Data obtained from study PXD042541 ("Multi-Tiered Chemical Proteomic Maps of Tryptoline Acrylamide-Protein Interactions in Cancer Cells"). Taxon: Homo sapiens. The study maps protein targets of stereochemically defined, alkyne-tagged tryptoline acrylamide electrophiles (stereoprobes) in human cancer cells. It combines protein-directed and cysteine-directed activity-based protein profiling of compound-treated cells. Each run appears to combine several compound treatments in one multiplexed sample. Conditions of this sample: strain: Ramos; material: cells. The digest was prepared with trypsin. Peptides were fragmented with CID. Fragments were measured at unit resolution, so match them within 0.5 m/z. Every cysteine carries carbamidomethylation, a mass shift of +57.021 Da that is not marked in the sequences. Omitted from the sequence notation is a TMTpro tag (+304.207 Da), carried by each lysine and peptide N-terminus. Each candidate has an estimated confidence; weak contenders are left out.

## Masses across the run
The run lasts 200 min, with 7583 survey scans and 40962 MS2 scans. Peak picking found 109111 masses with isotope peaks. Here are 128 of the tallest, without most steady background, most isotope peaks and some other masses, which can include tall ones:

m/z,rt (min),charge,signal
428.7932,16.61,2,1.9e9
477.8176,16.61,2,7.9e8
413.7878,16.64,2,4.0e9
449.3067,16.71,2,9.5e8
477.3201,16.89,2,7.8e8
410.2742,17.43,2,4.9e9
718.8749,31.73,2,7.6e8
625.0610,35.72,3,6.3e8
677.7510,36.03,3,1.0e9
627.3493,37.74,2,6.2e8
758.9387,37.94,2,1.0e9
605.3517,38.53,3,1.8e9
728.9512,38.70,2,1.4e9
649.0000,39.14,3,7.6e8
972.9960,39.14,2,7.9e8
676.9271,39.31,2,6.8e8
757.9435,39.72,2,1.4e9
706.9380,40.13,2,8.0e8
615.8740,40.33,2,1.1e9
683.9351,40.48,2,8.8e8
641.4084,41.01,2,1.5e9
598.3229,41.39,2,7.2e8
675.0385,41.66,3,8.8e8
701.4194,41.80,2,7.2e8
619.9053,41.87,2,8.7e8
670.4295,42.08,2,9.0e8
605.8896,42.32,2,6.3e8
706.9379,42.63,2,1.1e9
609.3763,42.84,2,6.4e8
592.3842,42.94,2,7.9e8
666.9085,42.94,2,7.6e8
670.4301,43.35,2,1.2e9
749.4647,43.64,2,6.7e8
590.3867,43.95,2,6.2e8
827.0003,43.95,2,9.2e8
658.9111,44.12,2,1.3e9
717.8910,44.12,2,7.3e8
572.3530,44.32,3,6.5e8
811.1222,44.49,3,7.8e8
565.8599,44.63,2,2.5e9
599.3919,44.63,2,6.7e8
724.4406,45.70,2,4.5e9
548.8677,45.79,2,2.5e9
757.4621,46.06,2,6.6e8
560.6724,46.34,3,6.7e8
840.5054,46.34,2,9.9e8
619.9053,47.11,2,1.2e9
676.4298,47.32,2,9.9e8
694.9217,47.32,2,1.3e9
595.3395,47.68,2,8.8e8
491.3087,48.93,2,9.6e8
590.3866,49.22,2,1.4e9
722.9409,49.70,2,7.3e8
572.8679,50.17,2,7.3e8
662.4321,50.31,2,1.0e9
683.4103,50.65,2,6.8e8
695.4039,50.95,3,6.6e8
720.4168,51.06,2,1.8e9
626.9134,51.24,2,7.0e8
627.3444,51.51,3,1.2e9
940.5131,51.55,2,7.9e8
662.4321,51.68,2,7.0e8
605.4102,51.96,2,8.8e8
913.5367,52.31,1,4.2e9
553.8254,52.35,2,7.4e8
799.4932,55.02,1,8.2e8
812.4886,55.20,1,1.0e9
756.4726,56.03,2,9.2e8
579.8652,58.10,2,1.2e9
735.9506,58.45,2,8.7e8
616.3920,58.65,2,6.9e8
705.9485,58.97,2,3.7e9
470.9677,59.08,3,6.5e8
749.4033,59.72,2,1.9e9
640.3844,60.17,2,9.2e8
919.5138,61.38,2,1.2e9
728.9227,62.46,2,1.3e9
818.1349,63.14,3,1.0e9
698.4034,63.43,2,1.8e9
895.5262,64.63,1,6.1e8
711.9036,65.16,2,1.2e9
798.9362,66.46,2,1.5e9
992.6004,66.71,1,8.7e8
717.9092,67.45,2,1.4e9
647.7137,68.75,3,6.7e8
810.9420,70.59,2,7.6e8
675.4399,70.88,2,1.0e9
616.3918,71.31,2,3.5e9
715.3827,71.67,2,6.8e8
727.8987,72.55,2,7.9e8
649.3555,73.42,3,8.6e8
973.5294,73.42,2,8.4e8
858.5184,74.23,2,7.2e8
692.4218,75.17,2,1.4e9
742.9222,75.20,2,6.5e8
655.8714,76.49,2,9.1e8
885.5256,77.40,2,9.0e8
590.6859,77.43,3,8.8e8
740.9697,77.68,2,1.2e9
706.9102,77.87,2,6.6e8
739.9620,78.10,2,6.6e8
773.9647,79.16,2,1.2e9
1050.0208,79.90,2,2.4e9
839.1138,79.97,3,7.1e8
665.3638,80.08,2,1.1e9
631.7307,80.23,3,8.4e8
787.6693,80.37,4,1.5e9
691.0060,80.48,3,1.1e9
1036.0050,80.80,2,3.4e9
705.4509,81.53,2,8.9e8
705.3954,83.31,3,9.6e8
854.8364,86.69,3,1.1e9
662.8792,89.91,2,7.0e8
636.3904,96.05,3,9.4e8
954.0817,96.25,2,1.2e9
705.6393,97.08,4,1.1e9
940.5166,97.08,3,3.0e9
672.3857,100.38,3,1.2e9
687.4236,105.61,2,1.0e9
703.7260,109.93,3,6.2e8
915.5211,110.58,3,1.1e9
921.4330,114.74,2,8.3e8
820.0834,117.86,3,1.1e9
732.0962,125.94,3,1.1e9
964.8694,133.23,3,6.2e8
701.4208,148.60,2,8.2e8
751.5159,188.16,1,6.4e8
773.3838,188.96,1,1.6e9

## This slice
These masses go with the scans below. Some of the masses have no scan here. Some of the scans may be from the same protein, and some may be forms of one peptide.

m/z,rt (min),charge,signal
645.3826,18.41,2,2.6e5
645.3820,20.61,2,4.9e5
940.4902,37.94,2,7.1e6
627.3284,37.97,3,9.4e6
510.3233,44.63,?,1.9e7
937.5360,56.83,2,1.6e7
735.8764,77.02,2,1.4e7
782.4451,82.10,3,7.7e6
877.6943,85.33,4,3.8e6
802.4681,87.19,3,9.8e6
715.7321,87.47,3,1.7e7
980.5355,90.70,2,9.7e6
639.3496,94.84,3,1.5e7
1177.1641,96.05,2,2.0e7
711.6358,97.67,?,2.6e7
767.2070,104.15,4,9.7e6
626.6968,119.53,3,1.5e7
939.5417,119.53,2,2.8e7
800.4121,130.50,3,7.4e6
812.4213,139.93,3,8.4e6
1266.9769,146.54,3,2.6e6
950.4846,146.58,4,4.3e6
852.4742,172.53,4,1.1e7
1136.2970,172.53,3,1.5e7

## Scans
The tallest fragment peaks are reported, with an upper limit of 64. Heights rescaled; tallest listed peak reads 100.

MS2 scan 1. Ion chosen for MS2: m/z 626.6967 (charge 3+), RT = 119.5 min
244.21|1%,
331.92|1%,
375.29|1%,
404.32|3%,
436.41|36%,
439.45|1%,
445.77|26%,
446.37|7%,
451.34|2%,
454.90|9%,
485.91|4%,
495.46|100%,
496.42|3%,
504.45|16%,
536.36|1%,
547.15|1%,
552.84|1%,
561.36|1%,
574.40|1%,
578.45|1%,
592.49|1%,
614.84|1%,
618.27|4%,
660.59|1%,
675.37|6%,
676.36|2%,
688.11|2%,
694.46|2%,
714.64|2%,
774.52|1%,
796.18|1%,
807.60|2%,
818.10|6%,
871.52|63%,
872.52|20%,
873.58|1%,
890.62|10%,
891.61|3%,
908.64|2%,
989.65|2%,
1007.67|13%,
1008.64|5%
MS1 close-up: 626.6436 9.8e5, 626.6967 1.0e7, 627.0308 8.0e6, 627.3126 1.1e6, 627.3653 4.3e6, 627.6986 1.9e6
Possible peptides:
- EIFLTVPVGGGESLR	confident
Source protein: Borealin (CDCA8, Q53HL2)
Marked peaks: y6 = 618.27, y7 +G = 675.37, y9 +PV = 871.52, y9^2 = 436.41, y10^2 +V = 485.91, b3 +EIF = 694.46, b4 +L = 807.60, b4^2 = 404.32, b5 +T = 908.64, b5^2 = 454.90, b6 +V = 1007.67, b5-H2O = 890.62, y4 or b6^2 = 504.45, y7 13C = 676.36, y9 13C = 872.52, b5-H2O 13C = 891.61, b6 13C = 1008.64

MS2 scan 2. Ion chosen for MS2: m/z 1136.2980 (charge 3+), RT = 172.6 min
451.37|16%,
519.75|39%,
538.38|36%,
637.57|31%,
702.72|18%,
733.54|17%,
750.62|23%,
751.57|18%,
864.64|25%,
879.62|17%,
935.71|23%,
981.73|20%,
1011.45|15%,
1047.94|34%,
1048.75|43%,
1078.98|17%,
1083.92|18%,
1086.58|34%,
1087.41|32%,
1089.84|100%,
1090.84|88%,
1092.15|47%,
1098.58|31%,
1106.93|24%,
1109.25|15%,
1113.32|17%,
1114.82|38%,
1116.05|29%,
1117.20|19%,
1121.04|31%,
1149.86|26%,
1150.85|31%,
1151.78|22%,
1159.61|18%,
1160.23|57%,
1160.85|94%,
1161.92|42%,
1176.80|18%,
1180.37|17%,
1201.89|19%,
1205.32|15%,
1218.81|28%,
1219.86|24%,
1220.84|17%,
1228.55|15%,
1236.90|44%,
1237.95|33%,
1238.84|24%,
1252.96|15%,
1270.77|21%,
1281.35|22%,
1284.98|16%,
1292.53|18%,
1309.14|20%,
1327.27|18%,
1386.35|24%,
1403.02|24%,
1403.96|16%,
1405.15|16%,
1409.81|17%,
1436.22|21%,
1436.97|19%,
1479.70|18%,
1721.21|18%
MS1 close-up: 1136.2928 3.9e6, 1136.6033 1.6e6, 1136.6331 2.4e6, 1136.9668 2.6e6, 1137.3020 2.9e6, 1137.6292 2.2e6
Possible peptides:
- TLVDMALTSPLQDDSINQAPLEIVSK	confident
Source protein: C-Maf-inducing protein (CMIP, Q8IY22)
Marked peaks: y1 +K = 451.37, y2 +S = 538.38, y3 +V = 637.57, y4 +I = 750.62, y5 +E = 879.62, y7 +PL = 1089.84, y8 +A = 1160.85, y10 +NQ = 1403.02, y17^2 = 1086.58, y19^2 +TS = 1180.37, b4 = 733.54, b5 +M = 864.64, b6 +A = 935.71, b7 +L = 1048.75, b8 +T = 1149.86, b19^2 = 1159.61, b9-H2O = 1218.81, b19-H2O^2 = 1150.85, b9 or y20^2 = 1236.90, y7 13C = 1090.84, y8 13C = 1161.92, b9-H2O 13C = 1219.86, y10 13C = 1403.96

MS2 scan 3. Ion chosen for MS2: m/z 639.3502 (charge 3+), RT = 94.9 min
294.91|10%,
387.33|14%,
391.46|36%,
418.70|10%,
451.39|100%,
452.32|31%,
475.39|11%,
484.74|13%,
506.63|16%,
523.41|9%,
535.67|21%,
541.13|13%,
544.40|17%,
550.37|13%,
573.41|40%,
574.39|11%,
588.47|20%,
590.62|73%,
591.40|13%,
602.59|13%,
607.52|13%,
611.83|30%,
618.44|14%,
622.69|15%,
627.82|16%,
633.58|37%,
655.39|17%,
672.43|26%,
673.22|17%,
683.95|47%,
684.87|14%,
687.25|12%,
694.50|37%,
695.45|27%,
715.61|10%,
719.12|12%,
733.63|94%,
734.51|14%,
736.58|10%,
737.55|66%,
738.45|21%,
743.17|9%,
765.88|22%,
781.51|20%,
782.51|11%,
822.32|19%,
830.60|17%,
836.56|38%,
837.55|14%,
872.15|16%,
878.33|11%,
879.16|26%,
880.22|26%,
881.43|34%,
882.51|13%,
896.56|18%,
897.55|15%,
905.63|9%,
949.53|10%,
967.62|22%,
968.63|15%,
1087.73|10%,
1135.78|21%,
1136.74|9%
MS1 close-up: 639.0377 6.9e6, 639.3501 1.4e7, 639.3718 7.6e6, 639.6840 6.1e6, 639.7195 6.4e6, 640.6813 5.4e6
Possible peptides:
- SMVDVLADHAGELVR	confident
Source protein: Runt-related transcription factor 3 (RUNX3, Q13761)
Marked peaks: y3 +LVR = 387.33, y5 +GE = 573.41, y7 +HA = 781.51, y7^2 = 391.46, y8 +D = 896.56, y9 +A = 967.62, y10^2 +L = 541.13, y11^2 +V = 590.62, b2 +SM = 523.41, b4 +VD = 737.55, b5 +V = 836.56, b8 +LAD = 1135.78, b10^2 +HA = 672.43, b13^2 +GEL = 822.32, y9-H2O^2 or b6^2 = 475.39, precursor-H2O^3 = 633.58, y5 13C = 574.39, b4 13C = 738.45, y7 13C = 782.51, b5 13C = 837.55, y9 13C = 968.63, b8 13C = 1136.74

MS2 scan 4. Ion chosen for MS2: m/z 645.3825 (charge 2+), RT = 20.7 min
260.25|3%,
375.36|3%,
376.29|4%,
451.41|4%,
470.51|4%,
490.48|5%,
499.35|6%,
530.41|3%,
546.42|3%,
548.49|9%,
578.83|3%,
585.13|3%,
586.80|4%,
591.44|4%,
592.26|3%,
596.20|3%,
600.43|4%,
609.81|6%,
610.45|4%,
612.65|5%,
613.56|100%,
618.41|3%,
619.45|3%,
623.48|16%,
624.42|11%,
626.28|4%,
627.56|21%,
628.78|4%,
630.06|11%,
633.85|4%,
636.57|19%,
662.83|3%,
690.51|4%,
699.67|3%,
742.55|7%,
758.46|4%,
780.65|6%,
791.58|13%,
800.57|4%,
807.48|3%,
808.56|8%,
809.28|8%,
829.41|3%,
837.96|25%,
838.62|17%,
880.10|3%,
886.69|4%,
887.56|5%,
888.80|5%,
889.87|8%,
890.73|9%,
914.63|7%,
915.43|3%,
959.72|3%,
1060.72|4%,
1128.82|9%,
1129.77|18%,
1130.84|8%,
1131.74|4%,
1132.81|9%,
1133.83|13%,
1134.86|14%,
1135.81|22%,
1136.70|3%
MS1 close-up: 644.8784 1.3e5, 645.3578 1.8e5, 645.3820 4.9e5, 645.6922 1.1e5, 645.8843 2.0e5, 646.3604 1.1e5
Possible peptides:
- ANTVTPAVGR	fairly confident
Source protein: Borealin (CDCA8, Q53HL2)
Marked peaks: y5 = 499.35, y6 +T = 600.43, y8 +TV = 800.57, y9 +N = 914.63, b1 +A = 376.29, b2 +N = 490.48, b3 +T = 591.44, b4 +V = 690.51, b5 +T = 791.58, b7 +PA = 959.72, precursor-H2O^2 = 636.57, y9 13C = 915.43

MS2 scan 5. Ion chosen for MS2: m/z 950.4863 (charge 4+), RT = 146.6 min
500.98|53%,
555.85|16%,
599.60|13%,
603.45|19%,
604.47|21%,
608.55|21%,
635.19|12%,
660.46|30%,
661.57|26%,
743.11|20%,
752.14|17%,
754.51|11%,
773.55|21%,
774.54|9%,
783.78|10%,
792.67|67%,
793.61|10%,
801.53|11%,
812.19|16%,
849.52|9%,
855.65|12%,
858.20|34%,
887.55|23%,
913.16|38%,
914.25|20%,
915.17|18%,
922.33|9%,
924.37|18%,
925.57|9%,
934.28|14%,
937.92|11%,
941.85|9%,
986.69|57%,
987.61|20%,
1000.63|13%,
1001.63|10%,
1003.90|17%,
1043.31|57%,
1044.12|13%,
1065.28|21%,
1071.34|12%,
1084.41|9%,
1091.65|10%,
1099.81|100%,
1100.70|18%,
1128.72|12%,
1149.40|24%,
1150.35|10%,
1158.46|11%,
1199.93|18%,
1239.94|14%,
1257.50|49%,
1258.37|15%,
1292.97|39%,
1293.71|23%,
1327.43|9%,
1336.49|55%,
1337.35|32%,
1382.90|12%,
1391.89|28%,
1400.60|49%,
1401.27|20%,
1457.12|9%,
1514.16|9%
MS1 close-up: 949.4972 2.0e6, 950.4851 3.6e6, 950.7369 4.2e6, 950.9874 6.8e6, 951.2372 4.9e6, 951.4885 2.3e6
Possible peptides:
- AGGLGLNLQSADTVIIFDSDWNPHQDLQAQDR	confident
Source protein: SWI/SNF-related matrix-associated actin-dependent regulator of chromatin subfamily A member 4 (SMARCA4, P51532)
Marked peaks: y10^2 = 604.47, y12^2 +WN = 754.51, y13^2 +D = 812.19, y14^2 +S = 855.65, y15^2 +D = 913.16, y16^2 +F = 986.69, y17^2 +I = 1043.31, y18^2 +I = 1099.81, y19^2 +V = 1149.40, y20^2 +T = 1199.93, y21^2 +D = 1257.50, y22^2 +A = 1292.97, y24^2 +QS = 1400.60, y25^2 +L = 1457.12, y26^2 +N = 1514.16, b4 = 603.45, b5 +G = 660.46, b6 +L = 773.55, b7 +N = 887.55, b8 +L = 1000.63, b8^2 = 500.98, b9 +Q = 1128.72, b15^2 = 858.20, b21^2 = 1239.94, y23^2 or b23-H2O^2 = 1336.49, b6 13C = 774.54, b8 13C = 1001.63

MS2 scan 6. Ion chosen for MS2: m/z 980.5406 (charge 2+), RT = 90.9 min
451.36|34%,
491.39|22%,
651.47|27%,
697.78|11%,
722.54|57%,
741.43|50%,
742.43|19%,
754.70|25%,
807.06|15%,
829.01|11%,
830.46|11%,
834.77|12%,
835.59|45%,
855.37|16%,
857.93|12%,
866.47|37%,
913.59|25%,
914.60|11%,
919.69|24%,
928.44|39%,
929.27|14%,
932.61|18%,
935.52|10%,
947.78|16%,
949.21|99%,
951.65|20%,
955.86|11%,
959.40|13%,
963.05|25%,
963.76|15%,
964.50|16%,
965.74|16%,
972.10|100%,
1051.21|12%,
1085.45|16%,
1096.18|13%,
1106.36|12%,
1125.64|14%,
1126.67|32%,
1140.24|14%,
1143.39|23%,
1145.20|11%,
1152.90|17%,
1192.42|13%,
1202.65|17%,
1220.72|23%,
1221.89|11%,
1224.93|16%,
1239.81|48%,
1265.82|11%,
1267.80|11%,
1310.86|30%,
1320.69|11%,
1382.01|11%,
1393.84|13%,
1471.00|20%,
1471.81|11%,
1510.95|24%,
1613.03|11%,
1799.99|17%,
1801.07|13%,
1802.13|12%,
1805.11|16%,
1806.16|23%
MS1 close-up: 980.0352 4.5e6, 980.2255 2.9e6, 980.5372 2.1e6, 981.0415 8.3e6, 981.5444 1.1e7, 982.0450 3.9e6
Possible peptides: no peptide assigned

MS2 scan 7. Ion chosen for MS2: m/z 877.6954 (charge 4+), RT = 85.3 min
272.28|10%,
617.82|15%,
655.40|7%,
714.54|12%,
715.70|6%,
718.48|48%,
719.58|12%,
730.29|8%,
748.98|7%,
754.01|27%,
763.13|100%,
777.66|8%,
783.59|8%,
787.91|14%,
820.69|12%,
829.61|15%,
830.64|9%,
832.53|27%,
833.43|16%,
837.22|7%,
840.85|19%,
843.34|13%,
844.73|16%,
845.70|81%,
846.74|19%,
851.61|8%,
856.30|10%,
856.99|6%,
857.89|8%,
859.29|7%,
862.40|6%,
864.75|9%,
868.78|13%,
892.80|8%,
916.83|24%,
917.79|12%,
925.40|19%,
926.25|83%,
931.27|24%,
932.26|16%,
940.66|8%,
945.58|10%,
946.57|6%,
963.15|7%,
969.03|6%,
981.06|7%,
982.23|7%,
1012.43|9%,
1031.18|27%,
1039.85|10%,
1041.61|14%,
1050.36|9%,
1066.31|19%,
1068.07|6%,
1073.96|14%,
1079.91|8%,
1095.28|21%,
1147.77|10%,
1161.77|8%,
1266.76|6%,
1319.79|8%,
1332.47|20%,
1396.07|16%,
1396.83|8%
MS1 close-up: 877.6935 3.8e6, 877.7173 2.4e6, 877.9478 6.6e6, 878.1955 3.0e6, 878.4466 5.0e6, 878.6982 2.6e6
Possible peptides:
- GSLSTTSHFSSQPQTPIQGTSELNPFSDPR	fairly confident
Source protein: Runt-related transcription factor 3 (RUNX3, Q13761)
Marked peaks: y2 +PR = 272.28, y6 = 718.48, y7 +N = 832.53, y8 +L = 945.58, y10 +SE = 1161.77, y12 +GT = 1319.79, y15^2 +PIQ = 829.61, b6 = 851.61, b10^2 = 655.40, b12^2 +SQ = 763.13, b15^2 +PQT = 926.25, b17^2 +PI = 1031.18, b18^2 +Q = 1095.28, b24^2 = 1396.07, y6 13C = 719.58, y8 13C = 946.57

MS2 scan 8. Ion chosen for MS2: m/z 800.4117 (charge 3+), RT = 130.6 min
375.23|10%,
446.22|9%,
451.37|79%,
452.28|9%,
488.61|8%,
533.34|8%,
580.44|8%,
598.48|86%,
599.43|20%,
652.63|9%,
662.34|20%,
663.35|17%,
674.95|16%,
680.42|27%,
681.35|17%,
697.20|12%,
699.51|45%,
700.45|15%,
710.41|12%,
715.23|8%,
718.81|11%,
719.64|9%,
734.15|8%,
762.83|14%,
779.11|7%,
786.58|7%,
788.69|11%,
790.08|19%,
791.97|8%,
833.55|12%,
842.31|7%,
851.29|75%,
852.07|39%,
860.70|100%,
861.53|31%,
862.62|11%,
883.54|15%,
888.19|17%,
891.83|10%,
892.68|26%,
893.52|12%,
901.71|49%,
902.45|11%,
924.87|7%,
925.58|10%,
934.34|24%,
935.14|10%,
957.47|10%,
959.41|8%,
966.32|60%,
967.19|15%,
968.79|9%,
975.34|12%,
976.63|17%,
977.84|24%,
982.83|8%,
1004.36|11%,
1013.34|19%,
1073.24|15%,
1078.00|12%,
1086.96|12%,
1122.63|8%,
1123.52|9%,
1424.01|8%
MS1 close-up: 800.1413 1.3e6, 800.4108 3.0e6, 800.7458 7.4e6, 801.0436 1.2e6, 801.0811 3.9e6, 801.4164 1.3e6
Possible peptides: unknown

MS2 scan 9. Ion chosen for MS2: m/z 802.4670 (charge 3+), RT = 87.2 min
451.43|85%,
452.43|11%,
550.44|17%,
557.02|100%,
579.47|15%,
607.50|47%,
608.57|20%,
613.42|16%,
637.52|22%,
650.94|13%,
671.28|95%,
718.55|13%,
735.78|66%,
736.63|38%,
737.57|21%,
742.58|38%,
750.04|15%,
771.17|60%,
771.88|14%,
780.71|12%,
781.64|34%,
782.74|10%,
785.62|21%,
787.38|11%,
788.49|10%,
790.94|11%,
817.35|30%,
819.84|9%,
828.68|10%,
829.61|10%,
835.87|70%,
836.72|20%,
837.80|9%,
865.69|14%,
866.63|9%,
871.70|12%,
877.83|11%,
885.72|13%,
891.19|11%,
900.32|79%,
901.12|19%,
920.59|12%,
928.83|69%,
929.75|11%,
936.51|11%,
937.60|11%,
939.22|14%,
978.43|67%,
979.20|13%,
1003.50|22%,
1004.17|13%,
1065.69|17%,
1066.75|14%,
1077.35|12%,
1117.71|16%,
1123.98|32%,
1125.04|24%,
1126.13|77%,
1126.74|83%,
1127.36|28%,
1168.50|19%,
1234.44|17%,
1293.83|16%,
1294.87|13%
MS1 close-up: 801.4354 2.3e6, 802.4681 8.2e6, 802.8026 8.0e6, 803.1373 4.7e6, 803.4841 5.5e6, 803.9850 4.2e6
Possible peptides:
- KIFDIDEAEEGVK	confident
Source protein: Eukaryotic translation initiation factor 2 subunit 2 (EIF2S2, P20042)
Marked peaks: y1 +K = 451.43, y2 +V = 550.44, y3 +G = 607.50, y5 +EE = 865.69, y6 +A = 936.51, y7 +E = 1065.69, y9 +ID = 1293.83, b4^2 = 557.02, b6^2 +ID = 671.28, b7^2 +E = 735.78, b8^2 +A = 771.17, b9^2 +E = 835.87, b10^2 +E = 900.32, b11^2 +G = 928.83, b12^2 +V = 978.43, y4-H2O = 718.55, b10-H2O^2 = 891.19, y1 13C = 452.43, y3 13C = 608.57, y5 13C = 866.63, y7 13C = 1066.75, y9 13C = 1294.87

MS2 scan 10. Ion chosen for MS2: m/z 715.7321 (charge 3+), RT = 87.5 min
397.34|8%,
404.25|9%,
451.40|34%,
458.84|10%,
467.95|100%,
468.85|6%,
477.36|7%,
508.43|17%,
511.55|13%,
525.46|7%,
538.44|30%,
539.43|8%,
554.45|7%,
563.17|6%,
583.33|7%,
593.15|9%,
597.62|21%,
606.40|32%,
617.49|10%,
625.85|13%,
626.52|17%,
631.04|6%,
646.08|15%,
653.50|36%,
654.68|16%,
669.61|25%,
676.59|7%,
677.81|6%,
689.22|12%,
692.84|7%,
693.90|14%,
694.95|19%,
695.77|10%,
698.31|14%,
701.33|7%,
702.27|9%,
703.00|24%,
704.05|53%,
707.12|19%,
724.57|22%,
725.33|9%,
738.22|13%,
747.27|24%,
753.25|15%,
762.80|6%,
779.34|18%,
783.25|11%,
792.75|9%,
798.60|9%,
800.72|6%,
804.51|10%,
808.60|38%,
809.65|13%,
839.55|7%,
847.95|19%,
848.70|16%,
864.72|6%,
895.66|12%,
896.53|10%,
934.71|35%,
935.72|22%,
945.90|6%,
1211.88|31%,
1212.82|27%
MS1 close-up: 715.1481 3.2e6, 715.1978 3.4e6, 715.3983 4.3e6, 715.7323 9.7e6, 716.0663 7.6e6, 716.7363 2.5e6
Possible peptides:
- IYNISGN[Deamidated]GSPLADSK	leaning
- IYN[Deamidated]ISGNGSPLADSK	doubtful
Source protein: Borealin (CDCA8, Q53HL2)
Marked peaks (best match): y1 +K = 451.40, y2 +S = 538.44, y3 +D = 653.50, y4 +A = 724.57, y6 +PL = 934.71, y6^2 = 467.95, y7^2 +S = 511.55, y10^2 +GN[Deamidated]G = 625.85, y11^2 +S = 669.61, y13^2 +NI = 783.25, y14^2 +Y = 864.72, b4 = 808.60, b5 +S = 895.66, b8^2 +GN[Deamidated]G = 563.17, b9^2 +S = 606.40, b12^2 +PLA = 747.27, b13^2 +D = 804.51, b14^2 +S = 847.95, b7-H2O^2 = 525.46, b10-H2O^2 = 646.08, b12-H2O^2 = 738.22, y9^2 or b9-H2O^2 = 597.62, y2 13C = 539.43, y3 13C = 654.68, b4 13C = 809.65, y6 13C = 935.72

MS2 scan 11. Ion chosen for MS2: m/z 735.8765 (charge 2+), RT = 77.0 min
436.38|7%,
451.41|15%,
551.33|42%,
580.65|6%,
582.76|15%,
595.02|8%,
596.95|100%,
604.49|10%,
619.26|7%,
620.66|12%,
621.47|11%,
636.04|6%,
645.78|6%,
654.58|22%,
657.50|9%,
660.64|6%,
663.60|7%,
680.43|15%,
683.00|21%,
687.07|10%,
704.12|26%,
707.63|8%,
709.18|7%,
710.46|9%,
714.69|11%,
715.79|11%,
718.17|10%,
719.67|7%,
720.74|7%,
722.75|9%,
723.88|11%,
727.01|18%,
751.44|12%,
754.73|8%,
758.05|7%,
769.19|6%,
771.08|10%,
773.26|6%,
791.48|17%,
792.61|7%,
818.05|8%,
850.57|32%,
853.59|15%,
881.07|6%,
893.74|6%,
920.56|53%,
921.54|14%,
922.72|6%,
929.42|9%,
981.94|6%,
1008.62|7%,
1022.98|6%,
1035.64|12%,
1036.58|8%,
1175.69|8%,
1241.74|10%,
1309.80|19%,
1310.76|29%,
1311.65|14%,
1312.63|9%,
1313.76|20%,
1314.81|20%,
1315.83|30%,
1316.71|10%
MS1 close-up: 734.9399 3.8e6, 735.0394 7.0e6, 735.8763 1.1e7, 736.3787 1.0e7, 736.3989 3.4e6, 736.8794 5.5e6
Possible peptides:
- MDEAVWRPY	confident
Source protein: Runt-related transcription factor 3 (RUNX3, Q13761)
Marked peaks: y6 = 791.48, y7 +E = 920.56, y8 +D = 1035.64, b1 +M = 436.38, b2 +D = 551.33, b3 +E = 680.43, b4 +A = 751.44, b5 +V = 850.57, b7^2 +WR = 596.95, b7-NH3 = 1175.69, a6 = 1008.62, precursor-H2O^2 = 727.01, y6 13C = 792.61, y7 13C = 921.54

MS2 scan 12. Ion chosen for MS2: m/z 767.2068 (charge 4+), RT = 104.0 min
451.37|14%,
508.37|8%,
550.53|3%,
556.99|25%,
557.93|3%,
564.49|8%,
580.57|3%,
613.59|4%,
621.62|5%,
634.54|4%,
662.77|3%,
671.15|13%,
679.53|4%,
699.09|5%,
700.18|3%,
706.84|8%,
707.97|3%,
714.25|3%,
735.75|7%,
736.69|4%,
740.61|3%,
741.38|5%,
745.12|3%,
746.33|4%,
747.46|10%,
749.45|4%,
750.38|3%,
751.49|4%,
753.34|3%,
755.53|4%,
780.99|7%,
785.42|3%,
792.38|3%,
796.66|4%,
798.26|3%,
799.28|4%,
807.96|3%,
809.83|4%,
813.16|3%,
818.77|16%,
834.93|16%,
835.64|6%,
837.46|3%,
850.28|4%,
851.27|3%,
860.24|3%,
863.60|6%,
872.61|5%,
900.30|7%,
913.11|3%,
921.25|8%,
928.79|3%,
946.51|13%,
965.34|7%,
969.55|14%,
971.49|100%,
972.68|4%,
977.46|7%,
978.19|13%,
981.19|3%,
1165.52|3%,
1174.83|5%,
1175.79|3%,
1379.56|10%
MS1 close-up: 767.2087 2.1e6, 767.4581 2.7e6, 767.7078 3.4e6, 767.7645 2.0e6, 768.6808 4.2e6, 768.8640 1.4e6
Compared with scan 9, this peptide measures about 660.42 Da heavier. The peaks in common include scan 9's b4^2, b6^2, b9^2, b12^2 and y1.
Possible peptides:
- KIFDIDEAEEGVKDLK	confident
Source protein: Eukaryotic translation initiation factor 2 subunit 2 (EIF2S2, P20042)
Marked peaks: y1 +K = 451.37, y2 +L = 564.49, y3 +D = 679.53, y10^2 = 863.60, y11^2 +D = 921.25, b4^2 = 556.99, b6^2 +ID = 671.15, b9^2 +EAE = 835.64, b12^2 +EGV = 978.19, b14^3 +KD = 834.93

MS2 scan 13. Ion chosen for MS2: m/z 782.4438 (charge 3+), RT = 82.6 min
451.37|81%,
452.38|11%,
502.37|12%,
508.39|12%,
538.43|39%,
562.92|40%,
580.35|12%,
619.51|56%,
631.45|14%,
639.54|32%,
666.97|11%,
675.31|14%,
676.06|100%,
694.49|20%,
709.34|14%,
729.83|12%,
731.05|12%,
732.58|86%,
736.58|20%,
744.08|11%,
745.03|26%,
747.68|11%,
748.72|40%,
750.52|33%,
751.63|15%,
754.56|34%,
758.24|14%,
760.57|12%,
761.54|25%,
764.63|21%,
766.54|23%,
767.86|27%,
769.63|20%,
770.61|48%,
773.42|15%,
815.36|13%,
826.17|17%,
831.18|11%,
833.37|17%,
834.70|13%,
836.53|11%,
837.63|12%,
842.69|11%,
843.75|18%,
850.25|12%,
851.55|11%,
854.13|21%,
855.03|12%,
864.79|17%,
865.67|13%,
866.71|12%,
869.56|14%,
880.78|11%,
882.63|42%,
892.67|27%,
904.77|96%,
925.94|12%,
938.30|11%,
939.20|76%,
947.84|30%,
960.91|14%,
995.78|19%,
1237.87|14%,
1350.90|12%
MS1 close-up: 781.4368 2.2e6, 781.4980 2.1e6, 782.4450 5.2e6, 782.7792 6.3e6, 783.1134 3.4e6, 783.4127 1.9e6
Possible peptides:
- TSVSATSEGLLLQDTSK	confident
Source protein: Protein ABHD18 (ABHD18, Q0P651)
Marked peaks: y1 +K = 451.37, y2 +S = 538.43, y3 +T = 639.54, y4 +D = 754.56, y5 +Q = 882.63, y6 +L = 995.78, b5 = 750.52, b6 +T = 851.55, b9^2 +SEG = 562.92, b10 +L = 1237.87, b10^2 = 619.51, b11 +L = 1350.90, b11^2 = 676.06, b12^2 +L = 732.58, b14^2 +QD = 854.13, b15^2 +T = 904.77, b11-H2O^2 = 666.97, b16-H2O^2 = 939.20, y1 13C = 452.38, b5 13C = 751.63

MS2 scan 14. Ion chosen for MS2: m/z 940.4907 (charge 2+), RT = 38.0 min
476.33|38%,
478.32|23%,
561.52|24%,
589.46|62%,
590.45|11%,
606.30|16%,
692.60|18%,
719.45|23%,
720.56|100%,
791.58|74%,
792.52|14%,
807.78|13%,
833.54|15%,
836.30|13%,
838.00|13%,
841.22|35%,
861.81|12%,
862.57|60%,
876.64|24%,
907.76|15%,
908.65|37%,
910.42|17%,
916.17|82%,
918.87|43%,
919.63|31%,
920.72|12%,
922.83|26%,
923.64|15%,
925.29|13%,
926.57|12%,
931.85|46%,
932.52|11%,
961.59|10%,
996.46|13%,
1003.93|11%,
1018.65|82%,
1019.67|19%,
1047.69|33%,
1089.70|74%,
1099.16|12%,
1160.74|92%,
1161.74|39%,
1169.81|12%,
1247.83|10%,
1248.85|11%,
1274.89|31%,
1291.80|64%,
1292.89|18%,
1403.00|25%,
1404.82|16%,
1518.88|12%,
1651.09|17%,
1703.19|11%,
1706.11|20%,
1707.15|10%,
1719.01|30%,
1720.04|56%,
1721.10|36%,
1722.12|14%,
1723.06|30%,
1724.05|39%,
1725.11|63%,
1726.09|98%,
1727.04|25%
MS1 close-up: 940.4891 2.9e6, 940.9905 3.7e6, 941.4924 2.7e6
Possible peptides:
- GNLMAAGQNLQSSER	confident
Source protein: PAX-interacting protein 1 (PAXIP1, Q6ZW49)
Marked peaks: y4 = 478.32, y5 +Q = 606.30, y6 +L = 719.45, y7 +N = 833.54, y8 +Q = 961.59, y9 +G = 1018.65, y10 +A = 1089.70, y11 +A = 1160.74, y12 +M = 1291.80, y13 +L = 1404.82, y14 +N = 1518.88, b2 +GN = 476.33, b3 +L = 589.46, b4 +M = 720.56, b5 +A = 791.58, b6 +A = 862.57, b8 +GQ = 1047.69, b10 +NL = 1274.89, b11 +Q = 1403.00, b14 +SSE = 1706.11, a3 = 561.52, a4 = 692.60, precursor-H2O^2 = 931.85, b3 13C = 590.45, b5 13C = 792.52, y9 13C = 1019.67, y12 13C = 1292.89, b14 13C = 1707.15

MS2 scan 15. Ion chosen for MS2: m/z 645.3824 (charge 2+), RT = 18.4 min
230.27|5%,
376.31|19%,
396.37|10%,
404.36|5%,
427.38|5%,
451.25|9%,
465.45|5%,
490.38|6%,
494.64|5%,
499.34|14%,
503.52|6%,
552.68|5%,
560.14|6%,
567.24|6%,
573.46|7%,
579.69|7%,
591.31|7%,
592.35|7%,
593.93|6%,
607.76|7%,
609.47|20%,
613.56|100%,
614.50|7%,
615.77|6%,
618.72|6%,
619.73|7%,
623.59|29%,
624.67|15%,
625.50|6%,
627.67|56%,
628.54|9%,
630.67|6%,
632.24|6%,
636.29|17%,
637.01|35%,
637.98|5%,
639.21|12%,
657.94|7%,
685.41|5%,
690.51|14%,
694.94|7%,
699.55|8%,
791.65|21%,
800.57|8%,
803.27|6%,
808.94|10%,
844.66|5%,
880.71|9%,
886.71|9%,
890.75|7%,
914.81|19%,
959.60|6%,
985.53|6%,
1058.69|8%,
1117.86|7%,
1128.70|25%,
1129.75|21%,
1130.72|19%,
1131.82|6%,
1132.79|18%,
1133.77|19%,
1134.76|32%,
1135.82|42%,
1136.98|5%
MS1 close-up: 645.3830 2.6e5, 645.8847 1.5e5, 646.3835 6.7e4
The same precursor as scan 4, but 2 min earlier. Recurring here: scan 4's b1, b2, b3, b4, b5, b7, y5 and y8.
Possible peptides:
- ANTVTPAVGR	confident
Source protein: Borealin (CDCA8, Q53HL2)
Marked peaks: y5 = 499.34, y7 +VT = 699.55, y8 +T = 800.57, b1 +A = 376.31, b2 +N = 490.38, b3 +T = 591.31, b4 +V = 690.51, b5 +T = 791.65, b7 +PA = 959.60, b8 +V = 1058.69, b3-H2O = 573.46, precursor-H2O^2 = 636.29

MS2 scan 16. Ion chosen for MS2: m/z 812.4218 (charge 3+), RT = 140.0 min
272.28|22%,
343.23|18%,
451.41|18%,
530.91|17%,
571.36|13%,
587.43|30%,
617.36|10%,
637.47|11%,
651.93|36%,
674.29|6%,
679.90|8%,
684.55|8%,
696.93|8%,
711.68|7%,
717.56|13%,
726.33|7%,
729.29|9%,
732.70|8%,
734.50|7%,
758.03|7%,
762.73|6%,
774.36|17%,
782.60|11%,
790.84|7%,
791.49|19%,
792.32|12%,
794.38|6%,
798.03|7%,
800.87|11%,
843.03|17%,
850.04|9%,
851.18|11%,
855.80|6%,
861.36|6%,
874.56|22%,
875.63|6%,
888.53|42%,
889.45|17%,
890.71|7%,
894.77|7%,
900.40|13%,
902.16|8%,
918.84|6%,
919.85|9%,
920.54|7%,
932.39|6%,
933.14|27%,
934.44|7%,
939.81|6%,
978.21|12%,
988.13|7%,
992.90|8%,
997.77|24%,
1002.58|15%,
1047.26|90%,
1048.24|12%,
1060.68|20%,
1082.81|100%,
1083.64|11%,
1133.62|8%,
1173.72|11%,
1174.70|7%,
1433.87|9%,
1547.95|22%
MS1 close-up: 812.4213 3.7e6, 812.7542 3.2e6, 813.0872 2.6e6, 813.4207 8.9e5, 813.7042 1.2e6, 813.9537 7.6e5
Possible peptides:
- AGQLEAWLEMNPGYEVAPR	confident
Source protein: SWI/SNF-related matrix-associated actin-dependent regulator of chromatin subfamily A member 4 (SMARCA4, P51532)
Marked peaks: y2 +PR = 272.28, y3 +A = 343.23, y5 +EV = 571.36, y6 +Y = 734.50, y7 +G = 791.49, y8 +P = 888.53, y9 +N = 1002.58, y10 +M = 1133.62, b6 = 874.56, b7 +W = 1060.68, b7^2 = 530.91, b8 +L = 1173.72, b8^2 = 587.43, b9^2 +E = 651.93, b10 +M = 1433.87, b10^2 = 717.56, b11 +N = 1547.95, b14^2 +PGY = 933.14, b15^2 +E = 997.77, b16^2 +V = 1047.26, b17^2 +A = 1082.81, b11^2 or y7-NH3 = 774.36, y7 13C = 792.32, b6 13C = 875.63, y8 13C = 889.45, b8 13C = 1174.70

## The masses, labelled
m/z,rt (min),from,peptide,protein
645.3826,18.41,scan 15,ANTVTPAVGR,CDCA8
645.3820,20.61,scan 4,ANTVTPAVGR,CDCA8
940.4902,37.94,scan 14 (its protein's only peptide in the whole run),GNLMAAGQNLQSSER,PAXIP1 (rests on one peptide)
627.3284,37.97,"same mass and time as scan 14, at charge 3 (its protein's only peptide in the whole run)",GNLMAAGQNLQSSER,PAXIP1 (rests on one peptide)
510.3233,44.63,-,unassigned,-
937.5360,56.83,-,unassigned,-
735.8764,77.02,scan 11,MDEAVWRPY,RUNX3
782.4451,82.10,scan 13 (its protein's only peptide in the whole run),TSVSATSEGLLLQDTSK,ABHD18 (rests on one peptide)
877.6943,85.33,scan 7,GSLSTTSHFSSQPQTPIQGTSELNPFSDPR,RUNX3
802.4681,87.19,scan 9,KIFDIDEAEEGVK,EIF2S2
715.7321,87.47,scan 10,IYNISGN[Deamidated]GSPLADSK (site uncertain),CDCA8
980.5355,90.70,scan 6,unassigned,-
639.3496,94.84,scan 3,SMVDVLADHAGELVR,RUNX3
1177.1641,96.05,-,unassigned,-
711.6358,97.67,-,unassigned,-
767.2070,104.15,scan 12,KIFDIDEAEEGVKDLK,EIF2S2
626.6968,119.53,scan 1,EIFLTVPVGGGESLR,CDCA8
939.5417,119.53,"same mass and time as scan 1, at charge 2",EIFLTVPVGGGESLR,CDCA8
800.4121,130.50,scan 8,unassigned,-
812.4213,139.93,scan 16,AGQLEAWLEMNPGYEVAPR,SMARCA4
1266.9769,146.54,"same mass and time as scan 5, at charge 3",AGGLGLNLQSADTVIIFDSDWNPHQDLQAQDR,SMARCA4
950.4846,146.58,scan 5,AGGLGLNLQSADTVIIFDSDWNPHQDLQAQDR,SMARCA4
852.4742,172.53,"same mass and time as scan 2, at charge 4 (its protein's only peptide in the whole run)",TLVDMALTSPLQDDSINQAPLEIVSK,CMIP (rests on one peptide)
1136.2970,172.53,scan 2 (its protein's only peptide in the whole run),TLVDMALTSPLQDDSINQAPLEIVSK,CMIP (rests on one peptide)

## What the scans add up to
- Scans 1, 4, 10 and 15: 3 peptides of Borealin (CDCA8, Q53HL2). These scans cover residues 167-176 and 211-240 of its 280 residues.
- Scans 3, 7 and 11: 3 peptides of Runt-related transcription factor 3 (RUNX3, Q13761). These scans cover residues 54-68, 217-246 and 407-415 of its 415 residues.
- Scans 5 and 16: 2 peptides of SWI/SNF-related matrix-associated actin-dependent regulator of chromatin subfamily A member 4 (SMARCA4, P51532). These scans cover residues 636-654 and 1158-1189 of its 1647 residues.
- Scans 9 and 12: 2 peptides of Eukaryotic translation initiation factor 2 subunit 2 (EIF2S2, P20042). These scans cover residues 87-102 of its 333 residues.